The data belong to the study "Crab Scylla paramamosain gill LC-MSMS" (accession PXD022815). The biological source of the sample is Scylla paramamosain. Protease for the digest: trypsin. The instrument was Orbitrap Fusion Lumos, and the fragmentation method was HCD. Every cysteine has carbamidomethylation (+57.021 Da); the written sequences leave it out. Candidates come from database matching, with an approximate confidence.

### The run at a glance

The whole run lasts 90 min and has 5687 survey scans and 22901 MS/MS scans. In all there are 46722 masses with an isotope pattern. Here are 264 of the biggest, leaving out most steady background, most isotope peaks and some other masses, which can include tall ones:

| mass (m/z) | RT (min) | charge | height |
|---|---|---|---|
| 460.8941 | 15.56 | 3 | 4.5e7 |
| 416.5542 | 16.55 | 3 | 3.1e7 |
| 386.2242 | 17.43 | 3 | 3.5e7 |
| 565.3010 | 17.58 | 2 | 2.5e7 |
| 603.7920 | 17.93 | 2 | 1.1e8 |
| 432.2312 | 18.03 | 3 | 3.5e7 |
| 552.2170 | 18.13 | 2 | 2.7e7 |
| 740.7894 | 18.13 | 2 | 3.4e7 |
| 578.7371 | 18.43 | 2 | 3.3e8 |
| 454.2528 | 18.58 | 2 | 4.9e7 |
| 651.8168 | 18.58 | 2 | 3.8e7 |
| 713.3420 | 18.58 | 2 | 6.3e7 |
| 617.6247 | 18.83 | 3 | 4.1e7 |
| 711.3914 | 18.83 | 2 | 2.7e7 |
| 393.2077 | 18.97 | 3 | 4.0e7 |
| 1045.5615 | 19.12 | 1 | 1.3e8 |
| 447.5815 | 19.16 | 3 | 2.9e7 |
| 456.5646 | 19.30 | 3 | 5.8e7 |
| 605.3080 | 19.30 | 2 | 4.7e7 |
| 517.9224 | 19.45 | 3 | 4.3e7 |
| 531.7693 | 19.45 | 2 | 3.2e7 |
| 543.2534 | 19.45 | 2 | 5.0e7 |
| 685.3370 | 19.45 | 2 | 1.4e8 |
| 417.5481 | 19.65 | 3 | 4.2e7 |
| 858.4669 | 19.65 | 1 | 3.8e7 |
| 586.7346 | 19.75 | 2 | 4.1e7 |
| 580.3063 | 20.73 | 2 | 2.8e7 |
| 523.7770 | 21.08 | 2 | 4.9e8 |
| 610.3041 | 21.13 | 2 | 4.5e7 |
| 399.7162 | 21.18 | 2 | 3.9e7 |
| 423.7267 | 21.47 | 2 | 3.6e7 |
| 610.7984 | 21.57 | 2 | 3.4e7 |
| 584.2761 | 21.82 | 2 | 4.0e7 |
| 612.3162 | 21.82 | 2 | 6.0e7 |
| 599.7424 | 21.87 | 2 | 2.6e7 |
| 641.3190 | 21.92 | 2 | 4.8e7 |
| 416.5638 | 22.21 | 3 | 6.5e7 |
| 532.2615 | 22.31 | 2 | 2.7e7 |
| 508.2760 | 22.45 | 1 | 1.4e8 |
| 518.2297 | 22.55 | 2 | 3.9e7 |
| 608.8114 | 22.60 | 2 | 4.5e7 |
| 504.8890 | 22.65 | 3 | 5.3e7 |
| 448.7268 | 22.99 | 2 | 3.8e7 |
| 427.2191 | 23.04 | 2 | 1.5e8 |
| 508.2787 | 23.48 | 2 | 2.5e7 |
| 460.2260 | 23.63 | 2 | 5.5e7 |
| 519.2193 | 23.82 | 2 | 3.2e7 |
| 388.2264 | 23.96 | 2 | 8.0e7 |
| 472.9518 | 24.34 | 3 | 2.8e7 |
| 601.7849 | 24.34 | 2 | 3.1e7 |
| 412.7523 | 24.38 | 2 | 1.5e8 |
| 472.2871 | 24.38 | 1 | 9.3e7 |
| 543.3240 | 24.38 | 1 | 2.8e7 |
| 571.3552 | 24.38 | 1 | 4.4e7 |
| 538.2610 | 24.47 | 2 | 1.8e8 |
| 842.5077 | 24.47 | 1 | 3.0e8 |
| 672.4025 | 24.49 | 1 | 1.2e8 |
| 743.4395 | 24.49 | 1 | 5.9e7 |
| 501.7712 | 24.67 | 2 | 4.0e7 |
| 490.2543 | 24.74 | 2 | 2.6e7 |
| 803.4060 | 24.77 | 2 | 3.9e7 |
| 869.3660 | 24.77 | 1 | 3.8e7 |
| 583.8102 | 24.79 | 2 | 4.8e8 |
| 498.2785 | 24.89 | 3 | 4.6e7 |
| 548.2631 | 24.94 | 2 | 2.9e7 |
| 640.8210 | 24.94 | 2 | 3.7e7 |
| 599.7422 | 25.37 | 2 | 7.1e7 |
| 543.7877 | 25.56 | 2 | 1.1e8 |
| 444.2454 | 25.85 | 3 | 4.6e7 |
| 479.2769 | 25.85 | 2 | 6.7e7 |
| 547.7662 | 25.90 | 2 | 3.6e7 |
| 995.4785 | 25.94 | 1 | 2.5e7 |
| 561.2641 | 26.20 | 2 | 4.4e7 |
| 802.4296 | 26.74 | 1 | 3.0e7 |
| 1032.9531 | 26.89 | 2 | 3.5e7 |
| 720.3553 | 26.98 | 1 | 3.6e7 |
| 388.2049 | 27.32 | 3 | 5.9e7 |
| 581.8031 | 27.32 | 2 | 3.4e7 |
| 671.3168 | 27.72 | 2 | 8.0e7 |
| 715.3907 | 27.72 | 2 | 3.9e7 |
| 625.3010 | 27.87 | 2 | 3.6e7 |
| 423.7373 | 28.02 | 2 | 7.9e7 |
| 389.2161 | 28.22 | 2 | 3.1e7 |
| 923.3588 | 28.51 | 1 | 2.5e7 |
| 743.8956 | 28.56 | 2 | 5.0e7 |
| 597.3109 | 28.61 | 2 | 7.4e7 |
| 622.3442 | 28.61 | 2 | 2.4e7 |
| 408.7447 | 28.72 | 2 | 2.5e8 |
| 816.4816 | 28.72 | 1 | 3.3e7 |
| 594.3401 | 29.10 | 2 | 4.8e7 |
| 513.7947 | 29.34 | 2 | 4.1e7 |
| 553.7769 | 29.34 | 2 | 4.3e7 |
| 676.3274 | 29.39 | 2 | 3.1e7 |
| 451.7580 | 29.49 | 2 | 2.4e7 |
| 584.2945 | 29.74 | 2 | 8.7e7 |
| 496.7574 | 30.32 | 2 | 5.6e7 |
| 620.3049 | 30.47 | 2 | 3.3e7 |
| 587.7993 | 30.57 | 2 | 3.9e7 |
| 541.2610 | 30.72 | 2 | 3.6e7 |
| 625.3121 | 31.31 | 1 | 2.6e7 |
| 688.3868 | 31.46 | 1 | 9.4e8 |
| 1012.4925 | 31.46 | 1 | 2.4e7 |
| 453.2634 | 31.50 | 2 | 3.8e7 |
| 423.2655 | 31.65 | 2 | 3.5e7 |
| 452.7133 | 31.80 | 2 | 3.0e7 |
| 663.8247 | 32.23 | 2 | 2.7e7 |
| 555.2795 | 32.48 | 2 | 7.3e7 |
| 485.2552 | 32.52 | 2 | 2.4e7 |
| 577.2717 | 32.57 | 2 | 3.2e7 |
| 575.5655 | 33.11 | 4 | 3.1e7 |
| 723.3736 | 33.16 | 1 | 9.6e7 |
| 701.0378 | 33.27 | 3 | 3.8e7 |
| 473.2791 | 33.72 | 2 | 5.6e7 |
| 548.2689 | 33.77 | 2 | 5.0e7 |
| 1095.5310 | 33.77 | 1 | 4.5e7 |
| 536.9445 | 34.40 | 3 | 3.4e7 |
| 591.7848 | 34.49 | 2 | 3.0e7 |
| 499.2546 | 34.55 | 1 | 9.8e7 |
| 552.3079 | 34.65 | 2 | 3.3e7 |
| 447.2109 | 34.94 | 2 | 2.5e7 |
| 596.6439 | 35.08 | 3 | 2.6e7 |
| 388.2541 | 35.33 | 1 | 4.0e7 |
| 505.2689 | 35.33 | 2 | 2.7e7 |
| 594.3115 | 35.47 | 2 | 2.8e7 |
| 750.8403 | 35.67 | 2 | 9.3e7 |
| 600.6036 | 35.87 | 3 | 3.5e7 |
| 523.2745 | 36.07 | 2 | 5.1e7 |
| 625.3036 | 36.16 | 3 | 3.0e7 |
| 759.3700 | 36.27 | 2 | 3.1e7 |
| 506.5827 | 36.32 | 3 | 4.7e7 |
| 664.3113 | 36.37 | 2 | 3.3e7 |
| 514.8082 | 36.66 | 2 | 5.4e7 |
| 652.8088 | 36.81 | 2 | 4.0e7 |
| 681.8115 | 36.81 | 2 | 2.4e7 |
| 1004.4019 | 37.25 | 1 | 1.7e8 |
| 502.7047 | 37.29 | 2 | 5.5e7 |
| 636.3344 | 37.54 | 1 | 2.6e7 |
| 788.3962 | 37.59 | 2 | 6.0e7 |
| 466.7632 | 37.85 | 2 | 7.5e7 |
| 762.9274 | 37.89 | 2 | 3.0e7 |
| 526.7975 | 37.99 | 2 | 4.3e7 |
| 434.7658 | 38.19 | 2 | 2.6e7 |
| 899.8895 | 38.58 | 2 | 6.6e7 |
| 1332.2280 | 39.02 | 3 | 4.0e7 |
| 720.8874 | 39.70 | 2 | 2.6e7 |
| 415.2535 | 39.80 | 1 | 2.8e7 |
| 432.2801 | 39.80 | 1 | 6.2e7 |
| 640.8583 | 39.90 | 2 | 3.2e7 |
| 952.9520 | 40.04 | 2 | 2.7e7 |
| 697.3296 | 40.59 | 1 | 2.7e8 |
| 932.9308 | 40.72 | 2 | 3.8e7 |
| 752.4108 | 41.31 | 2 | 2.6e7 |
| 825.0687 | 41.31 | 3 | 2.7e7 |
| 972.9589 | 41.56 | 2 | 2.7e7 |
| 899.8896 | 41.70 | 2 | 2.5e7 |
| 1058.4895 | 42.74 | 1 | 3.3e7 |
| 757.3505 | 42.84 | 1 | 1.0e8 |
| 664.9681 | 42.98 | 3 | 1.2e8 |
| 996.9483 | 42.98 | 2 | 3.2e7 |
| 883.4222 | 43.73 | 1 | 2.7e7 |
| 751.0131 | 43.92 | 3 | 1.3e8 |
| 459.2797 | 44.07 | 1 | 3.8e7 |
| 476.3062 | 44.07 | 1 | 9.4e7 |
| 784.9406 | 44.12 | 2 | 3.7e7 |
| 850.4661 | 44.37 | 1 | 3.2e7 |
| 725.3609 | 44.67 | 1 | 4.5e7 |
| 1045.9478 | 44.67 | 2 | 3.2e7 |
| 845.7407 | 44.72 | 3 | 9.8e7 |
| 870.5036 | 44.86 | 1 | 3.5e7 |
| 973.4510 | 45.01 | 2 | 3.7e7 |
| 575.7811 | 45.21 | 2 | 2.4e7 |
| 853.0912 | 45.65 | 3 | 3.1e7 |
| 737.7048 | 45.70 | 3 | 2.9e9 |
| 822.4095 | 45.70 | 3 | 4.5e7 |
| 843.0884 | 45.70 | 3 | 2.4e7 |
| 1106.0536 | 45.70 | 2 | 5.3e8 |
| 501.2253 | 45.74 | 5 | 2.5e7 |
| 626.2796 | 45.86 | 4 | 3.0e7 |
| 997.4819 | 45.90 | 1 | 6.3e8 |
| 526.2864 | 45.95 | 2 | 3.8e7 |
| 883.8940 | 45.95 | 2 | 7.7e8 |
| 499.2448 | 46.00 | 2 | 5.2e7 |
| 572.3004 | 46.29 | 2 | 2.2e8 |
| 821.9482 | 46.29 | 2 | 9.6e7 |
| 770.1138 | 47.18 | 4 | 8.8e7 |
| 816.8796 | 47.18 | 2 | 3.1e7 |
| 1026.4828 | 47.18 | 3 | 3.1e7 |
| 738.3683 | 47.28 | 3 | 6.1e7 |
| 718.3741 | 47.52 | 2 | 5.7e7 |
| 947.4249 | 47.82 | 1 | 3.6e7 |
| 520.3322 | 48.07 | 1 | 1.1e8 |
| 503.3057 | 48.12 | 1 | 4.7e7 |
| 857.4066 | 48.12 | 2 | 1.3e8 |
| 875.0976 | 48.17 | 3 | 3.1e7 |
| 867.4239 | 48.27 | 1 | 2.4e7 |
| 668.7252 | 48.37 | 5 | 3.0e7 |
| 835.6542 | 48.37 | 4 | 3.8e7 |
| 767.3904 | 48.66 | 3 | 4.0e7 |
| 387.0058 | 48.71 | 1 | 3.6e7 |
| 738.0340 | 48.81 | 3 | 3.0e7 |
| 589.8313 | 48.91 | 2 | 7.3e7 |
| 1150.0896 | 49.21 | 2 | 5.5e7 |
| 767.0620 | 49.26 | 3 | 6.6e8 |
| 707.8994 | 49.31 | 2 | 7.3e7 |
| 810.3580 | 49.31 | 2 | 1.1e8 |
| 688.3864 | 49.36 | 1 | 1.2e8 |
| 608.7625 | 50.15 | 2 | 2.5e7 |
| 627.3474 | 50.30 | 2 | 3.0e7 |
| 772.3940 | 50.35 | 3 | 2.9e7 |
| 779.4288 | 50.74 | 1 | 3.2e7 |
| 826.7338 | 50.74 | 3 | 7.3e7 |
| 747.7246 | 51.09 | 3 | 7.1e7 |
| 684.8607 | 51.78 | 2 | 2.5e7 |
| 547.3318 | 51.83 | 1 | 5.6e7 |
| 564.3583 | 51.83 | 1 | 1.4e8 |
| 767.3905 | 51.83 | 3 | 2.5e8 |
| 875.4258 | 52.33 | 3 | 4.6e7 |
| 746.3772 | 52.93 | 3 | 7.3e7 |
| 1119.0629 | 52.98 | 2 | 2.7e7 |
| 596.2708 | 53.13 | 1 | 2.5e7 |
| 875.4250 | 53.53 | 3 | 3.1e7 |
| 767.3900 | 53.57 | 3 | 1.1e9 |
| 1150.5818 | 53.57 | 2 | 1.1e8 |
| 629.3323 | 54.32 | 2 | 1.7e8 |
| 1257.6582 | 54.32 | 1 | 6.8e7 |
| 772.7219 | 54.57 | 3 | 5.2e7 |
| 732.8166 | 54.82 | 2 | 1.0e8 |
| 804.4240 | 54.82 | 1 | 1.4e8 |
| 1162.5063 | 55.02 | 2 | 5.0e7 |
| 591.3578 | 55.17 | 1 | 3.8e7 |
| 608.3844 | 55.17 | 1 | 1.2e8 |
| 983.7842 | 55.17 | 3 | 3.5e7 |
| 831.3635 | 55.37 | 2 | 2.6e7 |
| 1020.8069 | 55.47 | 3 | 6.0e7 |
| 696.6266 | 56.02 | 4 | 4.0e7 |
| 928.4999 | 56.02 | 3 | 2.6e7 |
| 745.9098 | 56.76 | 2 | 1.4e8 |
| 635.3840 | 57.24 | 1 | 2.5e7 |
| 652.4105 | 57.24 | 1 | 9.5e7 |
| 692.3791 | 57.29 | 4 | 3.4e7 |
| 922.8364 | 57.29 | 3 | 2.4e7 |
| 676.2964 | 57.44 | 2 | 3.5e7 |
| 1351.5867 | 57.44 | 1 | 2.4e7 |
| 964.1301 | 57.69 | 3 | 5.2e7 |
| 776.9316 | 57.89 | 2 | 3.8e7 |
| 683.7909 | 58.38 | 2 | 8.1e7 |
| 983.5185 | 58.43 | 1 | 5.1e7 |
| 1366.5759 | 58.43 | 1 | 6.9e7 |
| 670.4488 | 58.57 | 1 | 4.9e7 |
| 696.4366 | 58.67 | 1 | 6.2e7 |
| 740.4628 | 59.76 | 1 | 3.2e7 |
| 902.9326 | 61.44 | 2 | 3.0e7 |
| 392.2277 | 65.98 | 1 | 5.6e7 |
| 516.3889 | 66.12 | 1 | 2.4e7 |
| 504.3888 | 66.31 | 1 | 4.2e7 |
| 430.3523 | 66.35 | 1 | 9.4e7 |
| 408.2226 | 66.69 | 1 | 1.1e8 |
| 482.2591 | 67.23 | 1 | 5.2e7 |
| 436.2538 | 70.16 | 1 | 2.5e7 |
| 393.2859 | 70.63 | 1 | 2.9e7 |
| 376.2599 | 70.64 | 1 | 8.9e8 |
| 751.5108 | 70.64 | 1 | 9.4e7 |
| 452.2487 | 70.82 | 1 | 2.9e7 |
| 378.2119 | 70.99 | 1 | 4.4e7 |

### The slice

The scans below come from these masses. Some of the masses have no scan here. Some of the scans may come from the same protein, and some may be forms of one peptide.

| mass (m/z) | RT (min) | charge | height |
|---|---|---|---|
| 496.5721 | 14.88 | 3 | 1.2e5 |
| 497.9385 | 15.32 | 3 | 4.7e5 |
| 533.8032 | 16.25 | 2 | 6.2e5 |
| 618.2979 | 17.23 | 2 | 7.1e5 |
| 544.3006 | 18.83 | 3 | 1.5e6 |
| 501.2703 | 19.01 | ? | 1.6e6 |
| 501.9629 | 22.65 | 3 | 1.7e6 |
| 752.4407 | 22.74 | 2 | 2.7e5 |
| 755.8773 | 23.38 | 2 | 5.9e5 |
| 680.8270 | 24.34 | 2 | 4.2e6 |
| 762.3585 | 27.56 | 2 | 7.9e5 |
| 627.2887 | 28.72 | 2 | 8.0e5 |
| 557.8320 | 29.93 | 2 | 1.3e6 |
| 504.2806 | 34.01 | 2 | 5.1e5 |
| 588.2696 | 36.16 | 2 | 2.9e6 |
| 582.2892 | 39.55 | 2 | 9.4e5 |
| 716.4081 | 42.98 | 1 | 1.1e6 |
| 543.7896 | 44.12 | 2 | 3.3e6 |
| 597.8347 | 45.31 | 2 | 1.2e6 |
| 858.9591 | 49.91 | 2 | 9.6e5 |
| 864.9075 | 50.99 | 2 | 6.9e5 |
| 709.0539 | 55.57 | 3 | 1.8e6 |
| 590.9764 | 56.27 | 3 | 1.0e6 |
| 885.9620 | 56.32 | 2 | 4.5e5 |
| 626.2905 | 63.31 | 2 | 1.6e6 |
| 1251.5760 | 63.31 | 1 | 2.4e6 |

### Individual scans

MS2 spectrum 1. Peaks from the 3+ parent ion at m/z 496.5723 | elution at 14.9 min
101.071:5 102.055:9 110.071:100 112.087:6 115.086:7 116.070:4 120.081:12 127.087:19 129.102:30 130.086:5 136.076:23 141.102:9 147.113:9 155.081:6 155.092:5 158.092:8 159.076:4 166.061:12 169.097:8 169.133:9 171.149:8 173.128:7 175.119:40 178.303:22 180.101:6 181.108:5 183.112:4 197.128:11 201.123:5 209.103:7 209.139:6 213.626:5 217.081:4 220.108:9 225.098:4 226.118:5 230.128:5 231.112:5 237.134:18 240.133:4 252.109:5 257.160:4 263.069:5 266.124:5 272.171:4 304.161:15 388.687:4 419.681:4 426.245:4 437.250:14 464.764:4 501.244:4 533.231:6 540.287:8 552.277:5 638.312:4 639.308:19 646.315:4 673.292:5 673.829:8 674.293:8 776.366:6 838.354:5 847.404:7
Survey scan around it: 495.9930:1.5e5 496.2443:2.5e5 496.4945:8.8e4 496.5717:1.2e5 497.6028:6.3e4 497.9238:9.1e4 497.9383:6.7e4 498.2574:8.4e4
What each peak is: 101.071 is imm. Q; 102.055 is imm. E; 110.071 is imm. H; 112.087 is imm. R-NH3; 120.081 is imm. F; 136.076 is imm. Y; 158.092 is y1-NH3; 175.119 is y1; 181.108 is internal-AH-CO; 209.103 is internal-AH; 209.139 is a2; 225.098 is internal-HS; 237.134 is b2; 257.160 is y2-NH3; 266.124 is internal-HQ; 388.687 is y6++; 437.250 is y3; 552.277 is y4; 639.308 is y5; 776.366 is y6; 847.404 is y7
Matches:
1. VHQFEAHSDYVR	high

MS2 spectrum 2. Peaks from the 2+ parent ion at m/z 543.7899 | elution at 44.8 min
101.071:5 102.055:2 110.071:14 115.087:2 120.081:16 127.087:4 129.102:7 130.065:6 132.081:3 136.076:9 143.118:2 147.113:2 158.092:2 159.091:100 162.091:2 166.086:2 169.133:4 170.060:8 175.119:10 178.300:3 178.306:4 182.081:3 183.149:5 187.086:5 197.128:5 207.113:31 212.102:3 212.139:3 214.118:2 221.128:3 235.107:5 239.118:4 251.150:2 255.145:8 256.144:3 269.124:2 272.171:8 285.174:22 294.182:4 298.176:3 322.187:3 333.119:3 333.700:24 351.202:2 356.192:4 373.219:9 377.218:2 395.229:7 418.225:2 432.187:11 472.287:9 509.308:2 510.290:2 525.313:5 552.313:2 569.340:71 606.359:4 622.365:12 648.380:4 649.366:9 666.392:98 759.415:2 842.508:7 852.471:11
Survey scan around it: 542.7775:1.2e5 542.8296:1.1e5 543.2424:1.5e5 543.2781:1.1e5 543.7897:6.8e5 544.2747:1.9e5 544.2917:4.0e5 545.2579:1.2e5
What each peak is: 120.081 is imm. F; 158.092 is y1-NH3; 159.091 is imm. W; 169.133 is internal-PV-CO; 175.119 is y1; 197.128 is internal-PV; 207.113 is a2; 235.107 is b2; 255.145 is y2-NH3; 272.171 is y2; 285.174 is y5++; 294.182 is internal-PPV; 298.176 is internal-PVT; 333.700 is y6++; 356.192 is y3-NH3; 373.219 is y3; 395.229 is internal-PPVT; 418.225 is y7-NH3++; 472.287 is y4; 552.313 is y5-NH3; 569.340 is y5; 648.380 is y6-H2O; 649.366 is y6-NH3; 666.392 is y6; 852.471 is y7
Matches:
1. SFWPPVTPR	high

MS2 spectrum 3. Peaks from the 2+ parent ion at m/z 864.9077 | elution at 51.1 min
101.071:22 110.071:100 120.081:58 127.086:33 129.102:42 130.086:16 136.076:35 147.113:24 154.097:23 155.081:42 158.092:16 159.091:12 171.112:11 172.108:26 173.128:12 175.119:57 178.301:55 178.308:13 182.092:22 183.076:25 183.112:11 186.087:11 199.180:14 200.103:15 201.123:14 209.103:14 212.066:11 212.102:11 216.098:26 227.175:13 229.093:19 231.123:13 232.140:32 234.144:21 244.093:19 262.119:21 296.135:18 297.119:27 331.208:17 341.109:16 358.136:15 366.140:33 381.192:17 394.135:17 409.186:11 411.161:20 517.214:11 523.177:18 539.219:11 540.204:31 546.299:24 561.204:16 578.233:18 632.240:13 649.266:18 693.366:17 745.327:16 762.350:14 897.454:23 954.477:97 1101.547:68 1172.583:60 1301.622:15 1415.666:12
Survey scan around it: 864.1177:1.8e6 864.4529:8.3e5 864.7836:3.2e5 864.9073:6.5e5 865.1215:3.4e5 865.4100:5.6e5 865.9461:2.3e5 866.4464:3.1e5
What each peak is: 101.071 is a1; 120.081 is imm. F; 158.092 is y1-NH3; 172.108 is a2; 175.119 is y1; 182.092 is b2-H2O; 183.076 is b2-NH3; 186.087 is internal-AN; 200.103 is b2; 216.098 is internal-SQ; 229.093 is internal-NN; 232.140 is y2; 244.093 is internal-NE; 262.119 is internal-FGG; 296.135 is b3-H2O; 297.119 is b3-NH3; 331.208 is y3; 358.136 is internal-NNE; 409.186 is internal-FGGF; 411.161 is b4-NH3; 539.219 is b5-H2O; 540.204 is b5-NH3; 546.299 is y5; 693.366 is y6; 897.454 is y8; 954.477 is y9; 1101.547 is y10; 1172.583 is y11; 1301.622 is y12; 1415.666 is y13
Matches:
1. QANNEAFGGFFSQVGR	high

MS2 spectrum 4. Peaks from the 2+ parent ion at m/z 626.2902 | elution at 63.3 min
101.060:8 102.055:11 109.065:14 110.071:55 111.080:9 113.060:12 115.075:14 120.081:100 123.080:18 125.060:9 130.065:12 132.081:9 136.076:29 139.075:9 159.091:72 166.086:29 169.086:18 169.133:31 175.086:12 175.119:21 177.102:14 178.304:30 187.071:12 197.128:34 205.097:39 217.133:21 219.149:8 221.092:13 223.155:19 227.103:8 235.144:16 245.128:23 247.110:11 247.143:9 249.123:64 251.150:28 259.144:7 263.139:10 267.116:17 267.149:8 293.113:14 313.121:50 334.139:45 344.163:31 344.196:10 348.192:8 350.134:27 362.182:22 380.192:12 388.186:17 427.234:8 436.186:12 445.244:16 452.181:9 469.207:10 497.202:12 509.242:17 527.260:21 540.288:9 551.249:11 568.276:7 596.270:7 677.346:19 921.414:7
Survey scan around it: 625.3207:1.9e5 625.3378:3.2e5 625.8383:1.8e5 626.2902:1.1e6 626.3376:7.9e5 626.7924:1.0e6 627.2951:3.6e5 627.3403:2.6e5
What each peak is: 102.055 is imm. E; 120.081 is imm. F; 136.076 is imm. Y; 166.086 is y1; 177.102 is a2; 205.097 is b2; 249.123 is y2-CH4SO; 313.121 is y2; 334.139 is b3; 344.163 is internal-PVM(ox); 344.196 is internal-VFP; 348.192 is y3-CH4SO; 350.134 is internal-GEY; 445.244 is y4-CH4SO; 469.207 is a4; 497.202 is b4; 509.242 is y4; 568.276 is a5; 596.270 is b5
Matches:
1. FGEYVFPVM(ox)F	high

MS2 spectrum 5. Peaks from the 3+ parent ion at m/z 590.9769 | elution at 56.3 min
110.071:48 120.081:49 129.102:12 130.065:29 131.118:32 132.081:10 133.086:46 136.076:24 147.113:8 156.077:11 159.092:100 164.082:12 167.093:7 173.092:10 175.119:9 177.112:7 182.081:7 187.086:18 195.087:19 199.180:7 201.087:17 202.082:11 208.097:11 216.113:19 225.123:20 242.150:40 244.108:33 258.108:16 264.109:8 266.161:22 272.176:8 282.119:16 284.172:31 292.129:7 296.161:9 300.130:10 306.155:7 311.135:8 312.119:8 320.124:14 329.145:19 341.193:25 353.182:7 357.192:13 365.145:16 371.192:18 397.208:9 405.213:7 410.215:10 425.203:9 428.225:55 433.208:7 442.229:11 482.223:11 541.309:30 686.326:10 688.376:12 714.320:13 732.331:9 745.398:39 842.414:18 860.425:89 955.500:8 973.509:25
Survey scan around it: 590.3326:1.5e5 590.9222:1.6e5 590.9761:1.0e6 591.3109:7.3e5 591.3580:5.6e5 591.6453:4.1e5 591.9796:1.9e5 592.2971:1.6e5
What each peak is: 110.071 is imm. H; 120.081 is imm. F; 129.102 is y1-H2O; 147.113 is y1; 159.092 is imm. W; 167.093 is internal-GH-CO; 173.092 is internal-EA-CO; 195.087 is internal-GH; 201.087 is internal-EA; 216.113 is internal-GW-CO; 225.123 is b2-NH3; 242.150 is b2; 244.108 is internal-GW; 258.108 is internal-QE; 264.109 is internal-SGH-H2O; 266.161 is y2-H2O; 282.119 is internal-SGH; 284.172 is y2; 311.135 is internal-QEA-H2O; 320.124 is internal-N(deam)GF; 329.145 is internal-QEA; 341.193 is y3; 353.182 is b3-H2O; 357.192 is internal-LGW; 371.192 is b3; 405.213 is internal-GFLS; 410.215 is y4-H2O; 425.203 is b4-NH3; 428.225 is y4; 433.208 is internal-LN(deam)GF; 442.229 is b4; 541.309 is y5; 688.376 is y6; 745.398 is y7; 842.414 is y8-H2O; 860.425 is y8; 955.500 is y9-H2O; 973.509 is y9
Matches:
1. LQEALGWLN(deam)GFLSGHK	high

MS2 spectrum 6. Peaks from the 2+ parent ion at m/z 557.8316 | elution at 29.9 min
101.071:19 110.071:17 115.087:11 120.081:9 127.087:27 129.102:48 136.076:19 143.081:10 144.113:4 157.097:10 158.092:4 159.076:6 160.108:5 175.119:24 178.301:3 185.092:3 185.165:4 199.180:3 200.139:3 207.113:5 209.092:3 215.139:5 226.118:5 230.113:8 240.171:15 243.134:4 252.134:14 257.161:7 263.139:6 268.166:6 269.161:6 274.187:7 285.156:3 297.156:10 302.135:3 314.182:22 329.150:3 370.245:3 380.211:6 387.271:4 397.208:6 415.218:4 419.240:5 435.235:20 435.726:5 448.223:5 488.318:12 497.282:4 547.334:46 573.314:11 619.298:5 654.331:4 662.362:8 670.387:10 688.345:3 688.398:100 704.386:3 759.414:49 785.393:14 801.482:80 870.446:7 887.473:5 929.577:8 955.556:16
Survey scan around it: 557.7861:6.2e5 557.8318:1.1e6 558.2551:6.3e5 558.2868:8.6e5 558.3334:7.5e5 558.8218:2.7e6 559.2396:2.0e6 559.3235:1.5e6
What each peak is: 115.087 is a2; 143.081 is b2; 158.092 is y1-NH3; 175.119 is y1; 257.161 is y2-NH3; 274.187 is y2; 297.156 is b3-NH3; 302.135 is internal-EAT; 314.182 is b3; 370.245 is y3-NH3; 387.271 is y3; 415.218 is internal-IEAT; 488.318 is y4; 670.387 is y6-H2O; 688.398 is y6; 801.482 is y7; 955.556 is y8-NH3
Matches:
1. AAK(carb)IEATLVR	fairly high

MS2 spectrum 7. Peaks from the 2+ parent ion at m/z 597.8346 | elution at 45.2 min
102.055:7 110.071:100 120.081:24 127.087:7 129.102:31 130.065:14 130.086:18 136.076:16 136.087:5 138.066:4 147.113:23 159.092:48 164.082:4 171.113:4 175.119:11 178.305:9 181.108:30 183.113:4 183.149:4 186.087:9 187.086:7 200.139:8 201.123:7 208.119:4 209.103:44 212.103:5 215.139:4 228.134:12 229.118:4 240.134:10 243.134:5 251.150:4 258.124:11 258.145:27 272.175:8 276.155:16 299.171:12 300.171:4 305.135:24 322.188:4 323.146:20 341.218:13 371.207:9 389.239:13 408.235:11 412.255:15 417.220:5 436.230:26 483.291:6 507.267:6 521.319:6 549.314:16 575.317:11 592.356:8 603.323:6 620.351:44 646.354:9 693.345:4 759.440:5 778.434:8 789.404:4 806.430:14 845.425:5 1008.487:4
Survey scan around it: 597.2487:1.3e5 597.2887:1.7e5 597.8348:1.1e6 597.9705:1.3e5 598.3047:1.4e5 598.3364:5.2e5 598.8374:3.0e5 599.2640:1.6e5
What each peak is: 102.055 is imm. E; 110.071 is imm. H; 129.102 is y1-H2O; 130.086 is y1-NH3; 147.113 is y1; 159.092 is imm. W; 181.108 is a2; 186.087 is internal-AN; 200.139 is internal-NI-CO; 209.103 is b2; 215.139 is internal-LE-CO; 228.134 is internal-NI; 243.134 is internal-LE; 258.124 is internal-AW; 258.145 is y2-H2O; 272.175 is internal-WL-CO; 276.155 is y2; 299.171 is internal-ANI; 300.171 is internal-WL; 305.135 is b3-H2O; 323.146 is b3; 341.218 is internal-NIL; 371.207 is internal-LAW; 389.239 is y3; 408.235 is a4; 412.255 is internal-ANIL; 436.230 is b4; 521.319 is a5; 549.314 is b5; 575.317 is y4; 592.356 is a6; 603.323 is b6-NH3; 620.351 is b6; 646.354 is y5; 759.440 is y6; 778.434 is a7; 789.404 is b7-NH3; 806.430 is b7
Matches:
1. HANILAWLEK	high

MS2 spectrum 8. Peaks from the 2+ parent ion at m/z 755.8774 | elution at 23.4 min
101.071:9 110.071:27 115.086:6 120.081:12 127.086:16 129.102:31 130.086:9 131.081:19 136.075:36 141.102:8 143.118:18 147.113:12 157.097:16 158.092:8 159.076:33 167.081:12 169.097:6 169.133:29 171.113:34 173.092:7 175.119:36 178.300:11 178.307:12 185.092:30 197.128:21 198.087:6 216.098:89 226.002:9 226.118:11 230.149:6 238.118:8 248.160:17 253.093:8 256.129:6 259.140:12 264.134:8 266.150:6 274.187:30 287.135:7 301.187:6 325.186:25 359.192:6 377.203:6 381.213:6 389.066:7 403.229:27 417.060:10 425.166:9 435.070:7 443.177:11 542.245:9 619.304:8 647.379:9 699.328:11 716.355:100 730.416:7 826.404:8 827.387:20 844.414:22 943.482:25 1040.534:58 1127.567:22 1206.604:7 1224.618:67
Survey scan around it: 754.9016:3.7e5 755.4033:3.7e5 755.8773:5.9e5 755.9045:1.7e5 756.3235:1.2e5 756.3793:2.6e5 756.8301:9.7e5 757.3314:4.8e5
What each peak is: 101.071 is imm. Q; 131.081 is a2; 141.102 is internal-AP-CO; 157.097 is internal-PS-CO; 158.092 is y1-NH3; 159.076 is b2; 167.081 is internal-PS-H2O; 169.097 is internal-AP; 169.133 is internal-PV-CO; 175.119 is y1; 185.092 is internal-PS; 197.128 is internal-PV; 198.087 is b3-H2O; 216.098 is b3; 226.118 is internal-QP; 238.118 is internal-APS-H2O; 256.129 is internal-APS; 259.140 is a4; 274.187 is y2; 287.135 is b4; 325.186 is internal-PVQ; 381.213 is internal-PSPV; 403.229 is y3; 443.177 is internal-PTDE; 542.245 is internal-PTDEV; 619.304 is y5; 699.328 is y6-NH3; 716.355 is y6; 826.404 is y7-H2O; 827.387 is y7-NH3; 844.414 is y7; 943.482 is y8; 1040.534 is y9; 1127.567 is y10; 1206.604 is y11-H2O; 1224.618 is y11
Matches:
1. SAGAPSPVQPTDEVR	high

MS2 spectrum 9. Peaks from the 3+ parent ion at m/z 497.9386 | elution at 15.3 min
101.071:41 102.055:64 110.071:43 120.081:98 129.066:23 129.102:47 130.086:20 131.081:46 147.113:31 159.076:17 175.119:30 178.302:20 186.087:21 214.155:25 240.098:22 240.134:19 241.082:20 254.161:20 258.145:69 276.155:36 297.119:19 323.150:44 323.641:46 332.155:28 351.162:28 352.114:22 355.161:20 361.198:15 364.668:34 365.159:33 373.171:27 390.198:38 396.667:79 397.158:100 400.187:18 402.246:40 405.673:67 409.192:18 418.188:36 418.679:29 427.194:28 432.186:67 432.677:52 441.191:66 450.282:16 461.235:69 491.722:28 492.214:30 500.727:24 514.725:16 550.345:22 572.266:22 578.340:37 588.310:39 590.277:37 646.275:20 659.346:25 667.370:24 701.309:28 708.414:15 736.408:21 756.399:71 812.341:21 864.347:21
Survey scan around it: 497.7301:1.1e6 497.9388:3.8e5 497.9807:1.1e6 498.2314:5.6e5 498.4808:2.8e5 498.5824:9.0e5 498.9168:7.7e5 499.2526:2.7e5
What each peak is: 101.071 is imm. Q; 131.081 is a2; 159.076 is b2; 175.119 is y1; 402.246 is y3; 588.310 is y5; 659.346 is y6; 667.370 is y12++; 708.414 is a7; 736.408 is b7; 756.399 is y7
Matches:
1. SAPRPVQPAADVQR	fairly high

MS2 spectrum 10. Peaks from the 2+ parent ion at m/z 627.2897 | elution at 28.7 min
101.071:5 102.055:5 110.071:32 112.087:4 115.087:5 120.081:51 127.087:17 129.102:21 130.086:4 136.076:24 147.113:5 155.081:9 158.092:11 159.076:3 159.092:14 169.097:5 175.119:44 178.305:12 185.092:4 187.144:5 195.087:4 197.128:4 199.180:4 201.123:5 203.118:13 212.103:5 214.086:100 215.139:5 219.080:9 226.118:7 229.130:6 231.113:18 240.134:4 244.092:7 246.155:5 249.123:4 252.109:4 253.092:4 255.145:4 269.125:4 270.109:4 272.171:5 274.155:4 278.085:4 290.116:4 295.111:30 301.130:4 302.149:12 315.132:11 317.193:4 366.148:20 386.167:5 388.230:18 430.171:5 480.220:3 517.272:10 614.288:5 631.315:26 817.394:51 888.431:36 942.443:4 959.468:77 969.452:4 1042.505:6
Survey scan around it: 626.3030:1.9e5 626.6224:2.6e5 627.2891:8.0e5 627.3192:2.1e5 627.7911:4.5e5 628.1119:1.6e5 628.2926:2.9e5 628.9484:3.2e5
What each peak is: 102.055 is imm. E; 112.087 is imm. R-NH3; 120.081 is imm. F; 158.092 is y1-NH3; 159.092 is imm. W; 175.119 is y1; 219.080 is internal-M(ox)A; 229.130 is y2-NH3; 231.113 is b2-CH4SO; 244.092 is internal-NE; 246.155 is y2; 290.116 is internal-M(ox)AA; 295.111 is b2; 301.130 is internal-WN; 302.149 is b3-CH4SO; 315.132 is internal-NEA; 317.193 is y3; 366.148 is b3; 386.167 is internal-NEAA; 388.230 is y4; 430.171 is internal-WNE; 517.272 is y5; 614.288 is y6-NH3; 631.315 is y6; 817.394 is y7; 888.431 is y8; 942.443 is y9-NH3; 959.468 is y9; 1042.505 is y10-CH4SO
Matches:
1. FM(ox)AAWNEAAAR	high

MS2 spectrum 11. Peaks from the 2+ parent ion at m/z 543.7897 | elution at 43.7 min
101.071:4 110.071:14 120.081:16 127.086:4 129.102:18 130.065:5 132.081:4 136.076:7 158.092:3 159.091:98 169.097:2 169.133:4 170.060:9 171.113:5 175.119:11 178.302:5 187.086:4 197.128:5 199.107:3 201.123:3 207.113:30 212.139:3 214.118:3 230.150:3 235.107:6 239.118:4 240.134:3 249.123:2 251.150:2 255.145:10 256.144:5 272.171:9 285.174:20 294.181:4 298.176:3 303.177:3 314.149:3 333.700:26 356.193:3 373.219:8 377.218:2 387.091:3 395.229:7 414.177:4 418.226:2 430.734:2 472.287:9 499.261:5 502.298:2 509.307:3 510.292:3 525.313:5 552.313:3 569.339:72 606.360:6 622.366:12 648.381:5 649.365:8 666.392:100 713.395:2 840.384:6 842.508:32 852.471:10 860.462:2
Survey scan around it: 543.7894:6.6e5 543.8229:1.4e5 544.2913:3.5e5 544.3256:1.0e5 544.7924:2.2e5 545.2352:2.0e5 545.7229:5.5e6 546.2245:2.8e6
The same precursor as scan 2. Shared peaks include that scan's y2, y3, y4, y5, y5++, y6, y6++ and y7.
What each peak is: 120.081 is imm. F; 158.092 is y1-NH3; 159.091 is imm. W; 169.133 is internal-PV-CO; 171.113 is internal-TP-CO; 175.119 is y1; 197.128 is internal-PV; 199.107 is internal-TP; 201.123 is internal-VT; 207.113 is a2; 235.107 is b2; 255.145 is y2-NH3; 272.171 is y2; 285.174 is y5++; 294.181 is internal-PPV; 298.176 is internal-PVT; 333.700 is y6++; 356.193 is y3-NH3; 373.219 is y3; 395.229 is internal-PPVT; 418.226 is y7-NH3++; 472.287 is y4; 552.313 is y5-NH3; 569.339 is y5; 648.381 is y6-H2O; 649.365 is y6-NH3; 666.392 is y6; 852.471 is y7
Matches:
1. SFWPPVTPR	high

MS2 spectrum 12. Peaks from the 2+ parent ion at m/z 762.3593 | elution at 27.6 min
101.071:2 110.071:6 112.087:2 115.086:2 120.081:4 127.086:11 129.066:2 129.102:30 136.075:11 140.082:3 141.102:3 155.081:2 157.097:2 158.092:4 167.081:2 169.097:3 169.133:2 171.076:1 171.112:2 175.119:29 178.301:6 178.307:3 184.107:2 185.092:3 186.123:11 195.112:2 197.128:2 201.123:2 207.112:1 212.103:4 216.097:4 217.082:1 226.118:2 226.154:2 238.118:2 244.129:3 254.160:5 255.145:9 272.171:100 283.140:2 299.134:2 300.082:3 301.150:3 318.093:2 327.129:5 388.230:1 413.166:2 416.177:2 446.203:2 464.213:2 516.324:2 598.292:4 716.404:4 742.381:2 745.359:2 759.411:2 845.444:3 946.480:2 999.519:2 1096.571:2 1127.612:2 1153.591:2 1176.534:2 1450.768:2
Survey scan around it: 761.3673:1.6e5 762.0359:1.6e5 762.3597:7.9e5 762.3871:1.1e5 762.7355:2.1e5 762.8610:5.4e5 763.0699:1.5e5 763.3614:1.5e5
What each peak is: 112.087 is imm. R-NH3; 120.081 is imm. F; 136.075 is imm. Y; 158.092 is y1-NH3; 175.119 is y1; 184.107 is internal-PN-CO; 186.123 is internal-GK; 201.123 is internal-SL; 212.103 is internal-PN; 244.129 is internal-KD; 254.160 is y2-H2O; 255.145 is y2-NH3; 272.171 is y2; 300.082 is internal-DDS-H2O; 301.150 is internal-GKD; 318.093 is internal-DDS; 327.129 is internal-PND; 416.177 is internal-GKDD; 446.203 is b4-H2O; 464.213 is b4; 598.292 is y5; 745.359 is y6
Matches:
1. YGKDDSLFPNDPR	medium

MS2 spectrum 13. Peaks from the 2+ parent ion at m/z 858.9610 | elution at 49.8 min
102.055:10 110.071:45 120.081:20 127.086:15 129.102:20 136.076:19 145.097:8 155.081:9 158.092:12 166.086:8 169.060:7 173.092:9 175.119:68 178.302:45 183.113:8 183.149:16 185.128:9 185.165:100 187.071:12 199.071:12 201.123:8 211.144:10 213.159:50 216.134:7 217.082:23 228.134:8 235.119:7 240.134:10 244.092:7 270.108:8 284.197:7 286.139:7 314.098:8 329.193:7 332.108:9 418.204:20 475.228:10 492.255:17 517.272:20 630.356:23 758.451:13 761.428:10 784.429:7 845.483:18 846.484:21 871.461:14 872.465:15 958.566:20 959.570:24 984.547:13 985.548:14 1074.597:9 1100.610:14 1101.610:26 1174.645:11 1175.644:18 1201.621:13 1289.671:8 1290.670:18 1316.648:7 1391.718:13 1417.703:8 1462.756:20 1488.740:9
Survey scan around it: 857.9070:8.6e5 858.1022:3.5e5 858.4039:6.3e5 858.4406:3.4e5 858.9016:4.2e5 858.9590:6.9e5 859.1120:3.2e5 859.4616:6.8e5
What each peak is: none
Matches: none found

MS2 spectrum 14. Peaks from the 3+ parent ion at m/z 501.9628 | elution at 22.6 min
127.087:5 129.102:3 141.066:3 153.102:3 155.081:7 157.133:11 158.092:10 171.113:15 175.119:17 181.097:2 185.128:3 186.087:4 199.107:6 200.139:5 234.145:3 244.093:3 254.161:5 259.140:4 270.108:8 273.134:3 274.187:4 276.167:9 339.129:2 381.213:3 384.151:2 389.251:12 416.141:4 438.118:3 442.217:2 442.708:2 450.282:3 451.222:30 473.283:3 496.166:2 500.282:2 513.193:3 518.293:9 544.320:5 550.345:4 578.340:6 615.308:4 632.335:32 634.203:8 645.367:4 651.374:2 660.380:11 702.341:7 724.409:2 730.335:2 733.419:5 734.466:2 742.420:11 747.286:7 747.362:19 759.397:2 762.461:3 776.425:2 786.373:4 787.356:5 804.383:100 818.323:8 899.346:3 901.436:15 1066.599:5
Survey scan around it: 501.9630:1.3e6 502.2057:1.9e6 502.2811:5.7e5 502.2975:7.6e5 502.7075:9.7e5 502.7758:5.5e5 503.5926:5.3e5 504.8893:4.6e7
What each peak is: 157.133 is a2; 158.092 is y1-NH3; 175.119 is y1; 185.128 is b2; 473.283 is y4; 544.320 is y5; 645.367 is y6; 651.374 is y12-H2O++; 660.380 is y12++; 724.409 is y7-H2O; 734.466 is a7; 742.420 is y7; 762.461 is b7; 1066.599 is y10
Matches:
1. ALPRPVQPTAAVQR	high

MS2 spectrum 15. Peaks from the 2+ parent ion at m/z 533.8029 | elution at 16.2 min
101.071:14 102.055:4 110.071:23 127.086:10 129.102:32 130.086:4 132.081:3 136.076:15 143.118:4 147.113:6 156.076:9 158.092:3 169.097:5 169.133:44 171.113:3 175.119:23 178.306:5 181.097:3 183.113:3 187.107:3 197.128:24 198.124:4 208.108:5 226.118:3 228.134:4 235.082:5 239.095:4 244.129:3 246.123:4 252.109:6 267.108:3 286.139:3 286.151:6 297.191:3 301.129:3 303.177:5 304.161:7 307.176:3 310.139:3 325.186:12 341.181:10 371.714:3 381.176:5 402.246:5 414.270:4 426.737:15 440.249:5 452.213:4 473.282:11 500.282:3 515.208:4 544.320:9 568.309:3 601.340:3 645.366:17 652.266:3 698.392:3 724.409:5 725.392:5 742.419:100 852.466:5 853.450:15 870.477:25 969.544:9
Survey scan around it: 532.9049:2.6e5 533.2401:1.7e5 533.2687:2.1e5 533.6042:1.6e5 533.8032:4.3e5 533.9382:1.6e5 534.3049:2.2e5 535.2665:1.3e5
Against scan 14, the neutral mass is about 437.28 Da lighter. Recurring here: scan 14's y1, y4, y5, y6 and y7. Moved by the same mass: scan 14's b7 to 325.186 (b3 here).
What each peak is: 101.071 is imm. Q; 143.118 is internal-AV-CO; 158.092 is y1-NH3; 169.133 is a2; 171.113 is internal-AV; 175.119 is y1; 197.128 is b2; 198.124 is internal-QP-CO; 226.118 is internal-QP; 228.134 is internal-VQ; 244.129 is internal-TAA; 286.151 is y2-NH3; 297.191 is a3; 303.177 is y2; 307.176 is b3-H2O; 325.186 is b3; 341.181 is internal-PTAA; 371.714 is y7++; 402.246 is y3; 426.737 is y8-H2O++; 440.249 is internal-PTAAV; 473.282 is y4; 544.320 is y5; 568.309 is internal-PTAAVQ; 645.366 is y6; 724.409 is y7-H2O; 725.392 is y7-NH3; 742.419 is y7; 852.466 is y8-H2O; 853.450 is y8-NH3; 870.477 is y8; 969.544 is y9
Matches:
1. PVQPTAAVQR	high

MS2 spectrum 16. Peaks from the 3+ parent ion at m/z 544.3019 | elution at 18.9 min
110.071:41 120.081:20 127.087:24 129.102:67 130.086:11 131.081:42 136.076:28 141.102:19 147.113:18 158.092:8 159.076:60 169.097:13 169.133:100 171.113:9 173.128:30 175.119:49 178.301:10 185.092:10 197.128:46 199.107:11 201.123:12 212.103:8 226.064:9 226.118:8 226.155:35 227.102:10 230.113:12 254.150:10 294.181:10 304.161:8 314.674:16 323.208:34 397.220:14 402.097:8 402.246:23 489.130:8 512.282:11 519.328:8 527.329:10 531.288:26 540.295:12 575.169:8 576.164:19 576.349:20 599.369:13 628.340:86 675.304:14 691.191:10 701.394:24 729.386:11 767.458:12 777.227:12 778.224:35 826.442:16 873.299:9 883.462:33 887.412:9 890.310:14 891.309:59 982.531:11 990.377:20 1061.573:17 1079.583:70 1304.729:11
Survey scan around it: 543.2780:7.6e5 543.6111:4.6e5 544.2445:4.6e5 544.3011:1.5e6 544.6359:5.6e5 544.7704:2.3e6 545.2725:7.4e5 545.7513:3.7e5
What each peak is: 131.081 is a2; 158.092 is y1-NH3; 159.076 is b2; 175.119 is y1; 212.103 is b3-H2O; 230.113 is b3; 254.150 is internal-PVG; 314.674 is y5++; 323.208 is internal-PPK; 402.246 is y3; 519.328 is internal-PPKPV; 531.288 is y4; 540.295 is y10++; 576.349 is internal-PPKPVG; 628.340 is y5; 701.394 is y13++; 729.386 is y6; 826.442 is y7; 883.462 is y8; 982.531 is y9; 1061.573 is y10-H2O; 1079.583 is y10; 1304.729 is y12
Matches:
1. SAAPPKPVGPTPEVQR	high

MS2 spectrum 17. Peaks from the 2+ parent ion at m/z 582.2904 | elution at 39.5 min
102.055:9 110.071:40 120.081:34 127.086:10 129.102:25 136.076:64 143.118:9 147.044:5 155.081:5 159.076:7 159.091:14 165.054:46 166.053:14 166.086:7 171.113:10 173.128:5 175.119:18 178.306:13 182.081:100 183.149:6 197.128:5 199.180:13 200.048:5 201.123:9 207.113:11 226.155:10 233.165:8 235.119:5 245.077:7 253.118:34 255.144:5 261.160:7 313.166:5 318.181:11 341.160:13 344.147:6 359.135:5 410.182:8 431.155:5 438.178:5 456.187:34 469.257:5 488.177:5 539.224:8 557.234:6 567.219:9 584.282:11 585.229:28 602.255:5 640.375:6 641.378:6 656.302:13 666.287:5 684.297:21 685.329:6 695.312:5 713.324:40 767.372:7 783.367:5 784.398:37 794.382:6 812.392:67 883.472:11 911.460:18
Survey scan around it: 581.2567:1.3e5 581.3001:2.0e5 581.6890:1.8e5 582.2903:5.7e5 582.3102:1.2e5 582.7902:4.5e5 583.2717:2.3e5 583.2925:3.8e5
What each peak is: 102.055 is imm. E; 136.076 is imm. Y; 159.091 is imm. W; 182.081 is y1; 226.155 is b2; 253.118 is y2; 341.160 is internal-PGW; 344.147 is internal-DEV; 359.135 is internal-GWD; 431.155 is internal-WDE; 456.187 is internal-PGWD; 469.257 is b4; 488.177 is internal-GWDE; 584.282 is b5; 585.229 is internal-PGWDE; 684.297 is internal-PGWDEV; 685.329 is a6; 713.324 is b6; 784.398 is a7; 794.382 is b7-H2O; 812.392 is b7; 911.460 is b8
Matches:
1. KPGWDEVVAY	high

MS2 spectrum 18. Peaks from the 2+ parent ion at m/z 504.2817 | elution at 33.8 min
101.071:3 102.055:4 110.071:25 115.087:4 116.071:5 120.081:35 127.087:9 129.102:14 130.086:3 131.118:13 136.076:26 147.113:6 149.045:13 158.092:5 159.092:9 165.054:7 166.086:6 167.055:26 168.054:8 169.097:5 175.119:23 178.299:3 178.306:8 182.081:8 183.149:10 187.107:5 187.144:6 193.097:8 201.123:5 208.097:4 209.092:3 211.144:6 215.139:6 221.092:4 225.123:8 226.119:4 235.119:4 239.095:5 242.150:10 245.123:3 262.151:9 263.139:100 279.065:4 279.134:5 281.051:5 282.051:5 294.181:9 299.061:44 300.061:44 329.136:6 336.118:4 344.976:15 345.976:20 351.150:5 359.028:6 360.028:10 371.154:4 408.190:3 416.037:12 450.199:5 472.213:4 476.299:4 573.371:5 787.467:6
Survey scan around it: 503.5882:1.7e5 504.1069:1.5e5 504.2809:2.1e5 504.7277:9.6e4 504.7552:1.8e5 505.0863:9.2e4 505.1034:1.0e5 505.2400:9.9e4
What each peak is: 136.076 is imm. Y; 158.092 is y1-NH3; 175.119 is y1; 193.097 is a2; 221.092 is b2; 245.123 is y2-NH3; 262.151 is y2; 336.118 is b3; 573.371 is y5; 787.467 is y7
Matches:
1. GYDVVLVSR	low

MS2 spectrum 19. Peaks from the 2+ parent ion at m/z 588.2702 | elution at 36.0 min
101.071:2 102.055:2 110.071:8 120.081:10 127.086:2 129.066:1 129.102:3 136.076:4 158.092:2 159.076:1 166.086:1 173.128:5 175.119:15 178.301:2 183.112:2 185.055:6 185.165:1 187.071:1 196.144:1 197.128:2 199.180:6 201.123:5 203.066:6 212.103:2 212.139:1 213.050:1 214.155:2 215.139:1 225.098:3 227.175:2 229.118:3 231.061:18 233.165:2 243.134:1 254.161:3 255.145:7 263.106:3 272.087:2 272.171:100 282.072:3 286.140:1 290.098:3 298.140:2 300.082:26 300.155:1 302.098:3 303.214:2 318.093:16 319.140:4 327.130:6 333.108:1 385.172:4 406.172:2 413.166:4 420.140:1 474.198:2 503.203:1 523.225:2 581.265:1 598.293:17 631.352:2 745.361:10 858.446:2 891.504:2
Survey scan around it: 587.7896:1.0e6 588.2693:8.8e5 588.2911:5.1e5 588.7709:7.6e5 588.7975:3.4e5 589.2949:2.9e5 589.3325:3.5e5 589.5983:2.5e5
What each peak is: 120.081 is imm. F; 158.092 is y1-NH3; 173.128 is internal-SL-CO; 175.119 is y1; 183.112 is internal-SL-H2O; 201.123 is internal-SL; 203.066 is a2; 212.103 is internal-PN; 213.050 is b2-H2O; 231.061 is b2; 254.161 is y2-H2O; 255.145 is y2-NH3; 272.171 is y2; 290.098 is a3; 300.082 is b3-H2O; 318.093 is b3; 327.130 is internal-PND; 413.166 is b4-H2O; 474.198 is internal-FPND; 581.265 is y5-NH3; 598.293 is y5; 745.361 is y6; 858.446 is y7
Matches:
1. DDSLFPNDPR	high

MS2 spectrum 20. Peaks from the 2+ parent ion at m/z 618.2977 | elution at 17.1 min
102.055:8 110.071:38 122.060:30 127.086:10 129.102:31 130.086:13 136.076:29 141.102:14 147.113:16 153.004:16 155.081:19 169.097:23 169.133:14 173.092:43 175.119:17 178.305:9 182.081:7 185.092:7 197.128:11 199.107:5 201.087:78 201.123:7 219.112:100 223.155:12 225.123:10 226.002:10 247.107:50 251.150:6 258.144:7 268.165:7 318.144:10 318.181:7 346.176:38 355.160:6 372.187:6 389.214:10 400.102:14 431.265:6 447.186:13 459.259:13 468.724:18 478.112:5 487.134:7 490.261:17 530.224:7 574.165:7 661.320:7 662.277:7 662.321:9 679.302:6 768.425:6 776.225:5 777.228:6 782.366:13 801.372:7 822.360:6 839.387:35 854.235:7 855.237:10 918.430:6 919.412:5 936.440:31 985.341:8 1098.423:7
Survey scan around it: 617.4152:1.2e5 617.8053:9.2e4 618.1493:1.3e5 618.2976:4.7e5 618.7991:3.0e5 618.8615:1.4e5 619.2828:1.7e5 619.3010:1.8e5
What each peak is: 102.055 is imm. E; 129.102 is y1-H2O; 130.086 is y1-NH3; 136.076 is imm. Y; 147.113 is y1; 173.092 is a2; 201.087 is b2; 258.144 is y2-NH3; 318.144 is internal-PGY; 372.187 is y3-NH3; 389.214 is y3; 447.186 is internal-PGYE; 468.724 is y8++; 490.261 is y4; 662.277 is internal-PGYETN; 782.366 is y6; 822.360 is y7-NH3; 839.387 is y7; 918.430 is y8-H2O; 919.412 is y8-NH3; 936.440 is y8
Matches:
1. AEVPGYETNQK	high

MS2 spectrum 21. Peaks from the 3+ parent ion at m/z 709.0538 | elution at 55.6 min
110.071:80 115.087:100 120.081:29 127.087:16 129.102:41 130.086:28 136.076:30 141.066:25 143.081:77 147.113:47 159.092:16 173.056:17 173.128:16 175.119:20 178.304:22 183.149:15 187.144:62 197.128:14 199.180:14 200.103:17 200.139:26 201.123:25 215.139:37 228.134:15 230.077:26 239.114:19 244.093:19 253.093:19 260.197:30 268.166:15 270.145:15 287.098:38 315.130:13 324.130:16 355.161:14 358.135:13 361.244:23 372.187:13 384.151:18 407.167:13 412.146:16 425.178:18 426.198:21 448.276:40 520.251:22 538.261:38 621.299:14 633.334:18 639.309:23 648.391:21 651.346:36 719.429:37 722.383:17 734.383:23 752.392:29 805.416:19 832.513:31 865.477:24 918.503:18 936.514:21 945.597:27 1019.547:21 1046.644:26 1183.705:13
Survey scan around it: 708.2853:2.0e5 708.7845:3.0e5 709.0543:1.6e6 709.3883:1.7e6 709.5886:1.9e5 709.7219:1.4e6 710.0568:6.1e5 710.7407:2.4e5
What each peak is: 110.071 is imm. H; 115.087 is a2; 129.102 is y1-H2O; 130.086 is y1-NH3; 143.081 is b2; 147.113 is y1; 200.103 is b3; 244.093 is internal-AGD; 260.197 is y2; 287.098 is internal-GDN; 315.130 is b4; 324.130 is internal-ADH; 358.135 is internal-AGDN; 361.244 is y3; 412.146 is b5-NH3; 425.178 is internal-ADHT; 448.276 is y4; 648.391 is y6; 719.429 is y7; 832.513 is y8; 945.597 is y9; 1046.644 is y10; 1183.705 is y11
Matches:
1. AAGDNITIADHTLLATVSTIK	high

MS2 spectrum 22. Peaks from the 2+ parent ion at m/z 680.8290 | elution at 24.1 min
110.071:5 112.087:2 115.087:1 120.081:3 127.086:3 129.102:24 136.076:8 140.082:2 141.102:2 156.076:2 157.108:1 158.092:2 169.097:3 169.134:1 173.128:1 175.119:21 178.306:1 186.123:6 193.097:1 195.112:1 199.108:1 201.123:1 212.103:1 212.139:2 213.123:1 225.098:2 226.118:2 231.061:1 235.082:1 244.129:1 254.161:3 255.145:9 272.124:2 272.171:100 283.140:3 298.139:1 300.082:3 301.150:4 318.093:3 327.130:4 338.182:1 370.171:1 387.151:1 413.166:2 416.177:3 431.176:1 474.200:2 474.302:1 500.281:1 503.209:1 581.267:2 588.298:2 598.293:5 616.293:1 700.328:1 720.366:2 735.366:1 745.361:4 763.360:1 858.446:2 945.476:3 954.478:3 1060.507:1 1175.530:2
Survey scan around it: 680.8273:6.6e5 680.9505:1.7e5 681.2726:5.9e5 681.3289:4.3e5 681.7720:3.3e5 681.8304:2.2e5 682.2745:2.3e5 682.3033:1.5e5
Relative to scan 19, this peptide measures about 185.12 Da heavier. The peaks in common include that scan's y1, y2, y5, y6 and y7. Moved by the same mass: scan 19's b2 to 416.177 (b4 here), b3 to 503.209 (b5 here).
What each peak is: 112.087 is imm. R-NH3; 120.081 is imm. F; 157.108 is y1-H2O; 158.092 is y1-NH3; 169.097 is b2-NH3; 173.128 is internal-SL-CO; 175.119 is y1; 186.123 is b2; 201.123 is internal-SL; 212.103 is internal-PN; 231.061 is internal-DD; 244.129 is internal-KD; 254.161 is y2-H2O; 255.145 is y2-NH3; 272.171 is y2; 283.140 is b3-H2O; 300.082 is internal-DDS-H2O; 301.150 is b3; 318.093 is internal-DDS; 327.130 is internal-PND; 370.171 is y3-NH3; 416.177 is b4; 431.176 is internal-DDSL; 474.200 is internal-FPND; 503.209 is b5; 581.267 is y5-NH3; 588.298 is a6; 598.293 is y5; 616.293 is b6; 735.366 is a7; 745.361 is y6; 763.360 is b7; 858.446 is y7; 945.476 is y8; 1060.507 is y9; 1175.530 is y10
Matches:
1. GKDDSLFPNDPR	high

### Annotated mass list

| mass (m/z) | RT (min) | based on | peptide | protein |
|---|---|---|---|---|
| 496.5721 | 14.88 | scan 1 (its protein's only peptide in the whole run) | VHQFEAHSDYVR | Coatomer subunit beta' (A0AAW0U2U8) (rests on one peptide) |
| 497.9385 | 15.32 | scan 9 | SAPRPVQPAADVQR | Uncharacterized protein (A0AAW0TKJ5) |
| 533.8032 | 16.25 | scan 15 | PVQPTAAVQR | Uncharacterized protein (A0AAW0TKJ5) |
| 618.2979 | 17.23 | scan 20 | AEVPGYETNQK | Uncharacterized protein (A0AAW0T4L7) |
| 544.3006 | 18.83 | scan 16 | SAAPPKPVGPTPEVQR | Uncharacterized protein (A0AAW0TKJ5) |
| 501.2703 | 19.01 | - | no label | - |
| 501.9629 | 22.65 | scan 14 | ALPRPVQPTAAVQR | Uncharacterized protein (A0AAW0TKJ5) |
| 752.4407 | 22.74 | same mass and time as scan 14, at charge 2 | ALPRPVQPTAAVQR | Uncharacterized protein (A0AAW0TKJ5) |
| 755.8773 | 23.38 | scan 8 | SAGAPSPVQPTDEVR | Uncharacterized protein (A0AAW0TKJ5) |
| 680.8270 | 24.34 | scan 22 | GKDDSLFPNDPR | Uncharacterized protein (A0AAW0T4L7) |
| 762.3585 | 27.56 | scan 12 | YGKDDSLFPNDPR (uncertain) | Uncharacterized protein (A0AAW0T4L7), if the peptide is right |
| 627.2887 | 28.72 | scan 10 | FM(ox)AAWNEAAAR | a variant or close relative of Uncharacterized protein (A0AAW0TKJ5) |
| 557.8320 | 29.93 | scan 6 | AAK(carb)IEATLVR | Uncharacterized protein (A0AAW0TKJ5) |
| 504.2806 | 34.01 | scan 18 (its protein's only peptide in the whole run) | GYDVVLVSR (uncertain) | Epimerase family protein SDR39U1 (A0AAW0TG66), if the peptide is right (rests on one peptide) |
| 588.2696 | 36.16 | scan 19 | DDSLFPNDPR | Uncharacterized protein (A0AAW0T4L7) |
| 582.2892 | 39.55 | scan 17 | KPGWDEVVAY | NIPSNAP domain-containing protein (A0AAW0U4B8) |
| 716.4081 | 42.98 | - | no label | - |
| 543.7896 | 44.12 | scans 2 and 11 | SFWPPVTPR | NIPSNAP domain-containing protein (A0AAW0U4B8) |
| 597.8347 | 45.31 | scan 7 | HANILAWLEK | Uncharacterized protein (A0AAW0T4L7) |
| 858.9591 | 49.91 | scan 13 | no label | - |
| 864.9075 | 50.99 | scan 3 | QANNEAFGGFFSQVGR | NIPSNAP domain-containing protein (A0AAW0U4B8) |
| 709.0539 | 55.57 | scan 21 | AAGDNITIADHTLLATVSTIK | Uncharacterized protein (A0AAW0T4L7) |
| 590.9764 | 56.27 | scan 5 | LQEALGWLN(deam)GFLSGHK | Uncharacterized protein (A0AAW0T4L7) |
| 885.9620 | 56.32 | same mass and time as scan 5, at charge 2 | LQEALGWLN(deam)GFLSGHK | Uncharacterized protein (A0AAW0T4L7) |
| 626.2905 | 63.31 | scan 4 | FGEYVFPVM(ox)F | Uncharacterized protein (A0AAW0T4L7) |
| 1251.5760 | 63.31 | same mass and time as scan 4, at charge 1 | FGEYVFPVM(ox)F | Uncharacterized protein (A0AAW0T4L7) |

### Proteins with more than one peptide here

- Scans 2, 3, 11 and 17: 3 peptides of NIPSNAP domain-containing protein (O3P69_006000, A0AAW0U4B8). These scans cover residues 167-175, 208-223 and 249-258 of its 280 residues.
- Scans 4, 5, 7, 19, 20, 21 and 22: 7 peptides of Uncharacterized protein (O3P69_015246, A0AAW0T4L7). These scans cover residues 116-127, 147-156, 170-185, 187-207, 216-225 and 228-238 of its 253 residues. Scan 12 may belong here too.
- Scans 6, 8, 9, 10, 14, 15 and 16: 7 peptides of Uncharacterized protein (O3P69_020269, A0AAW0TKJ5) or of its close relatives.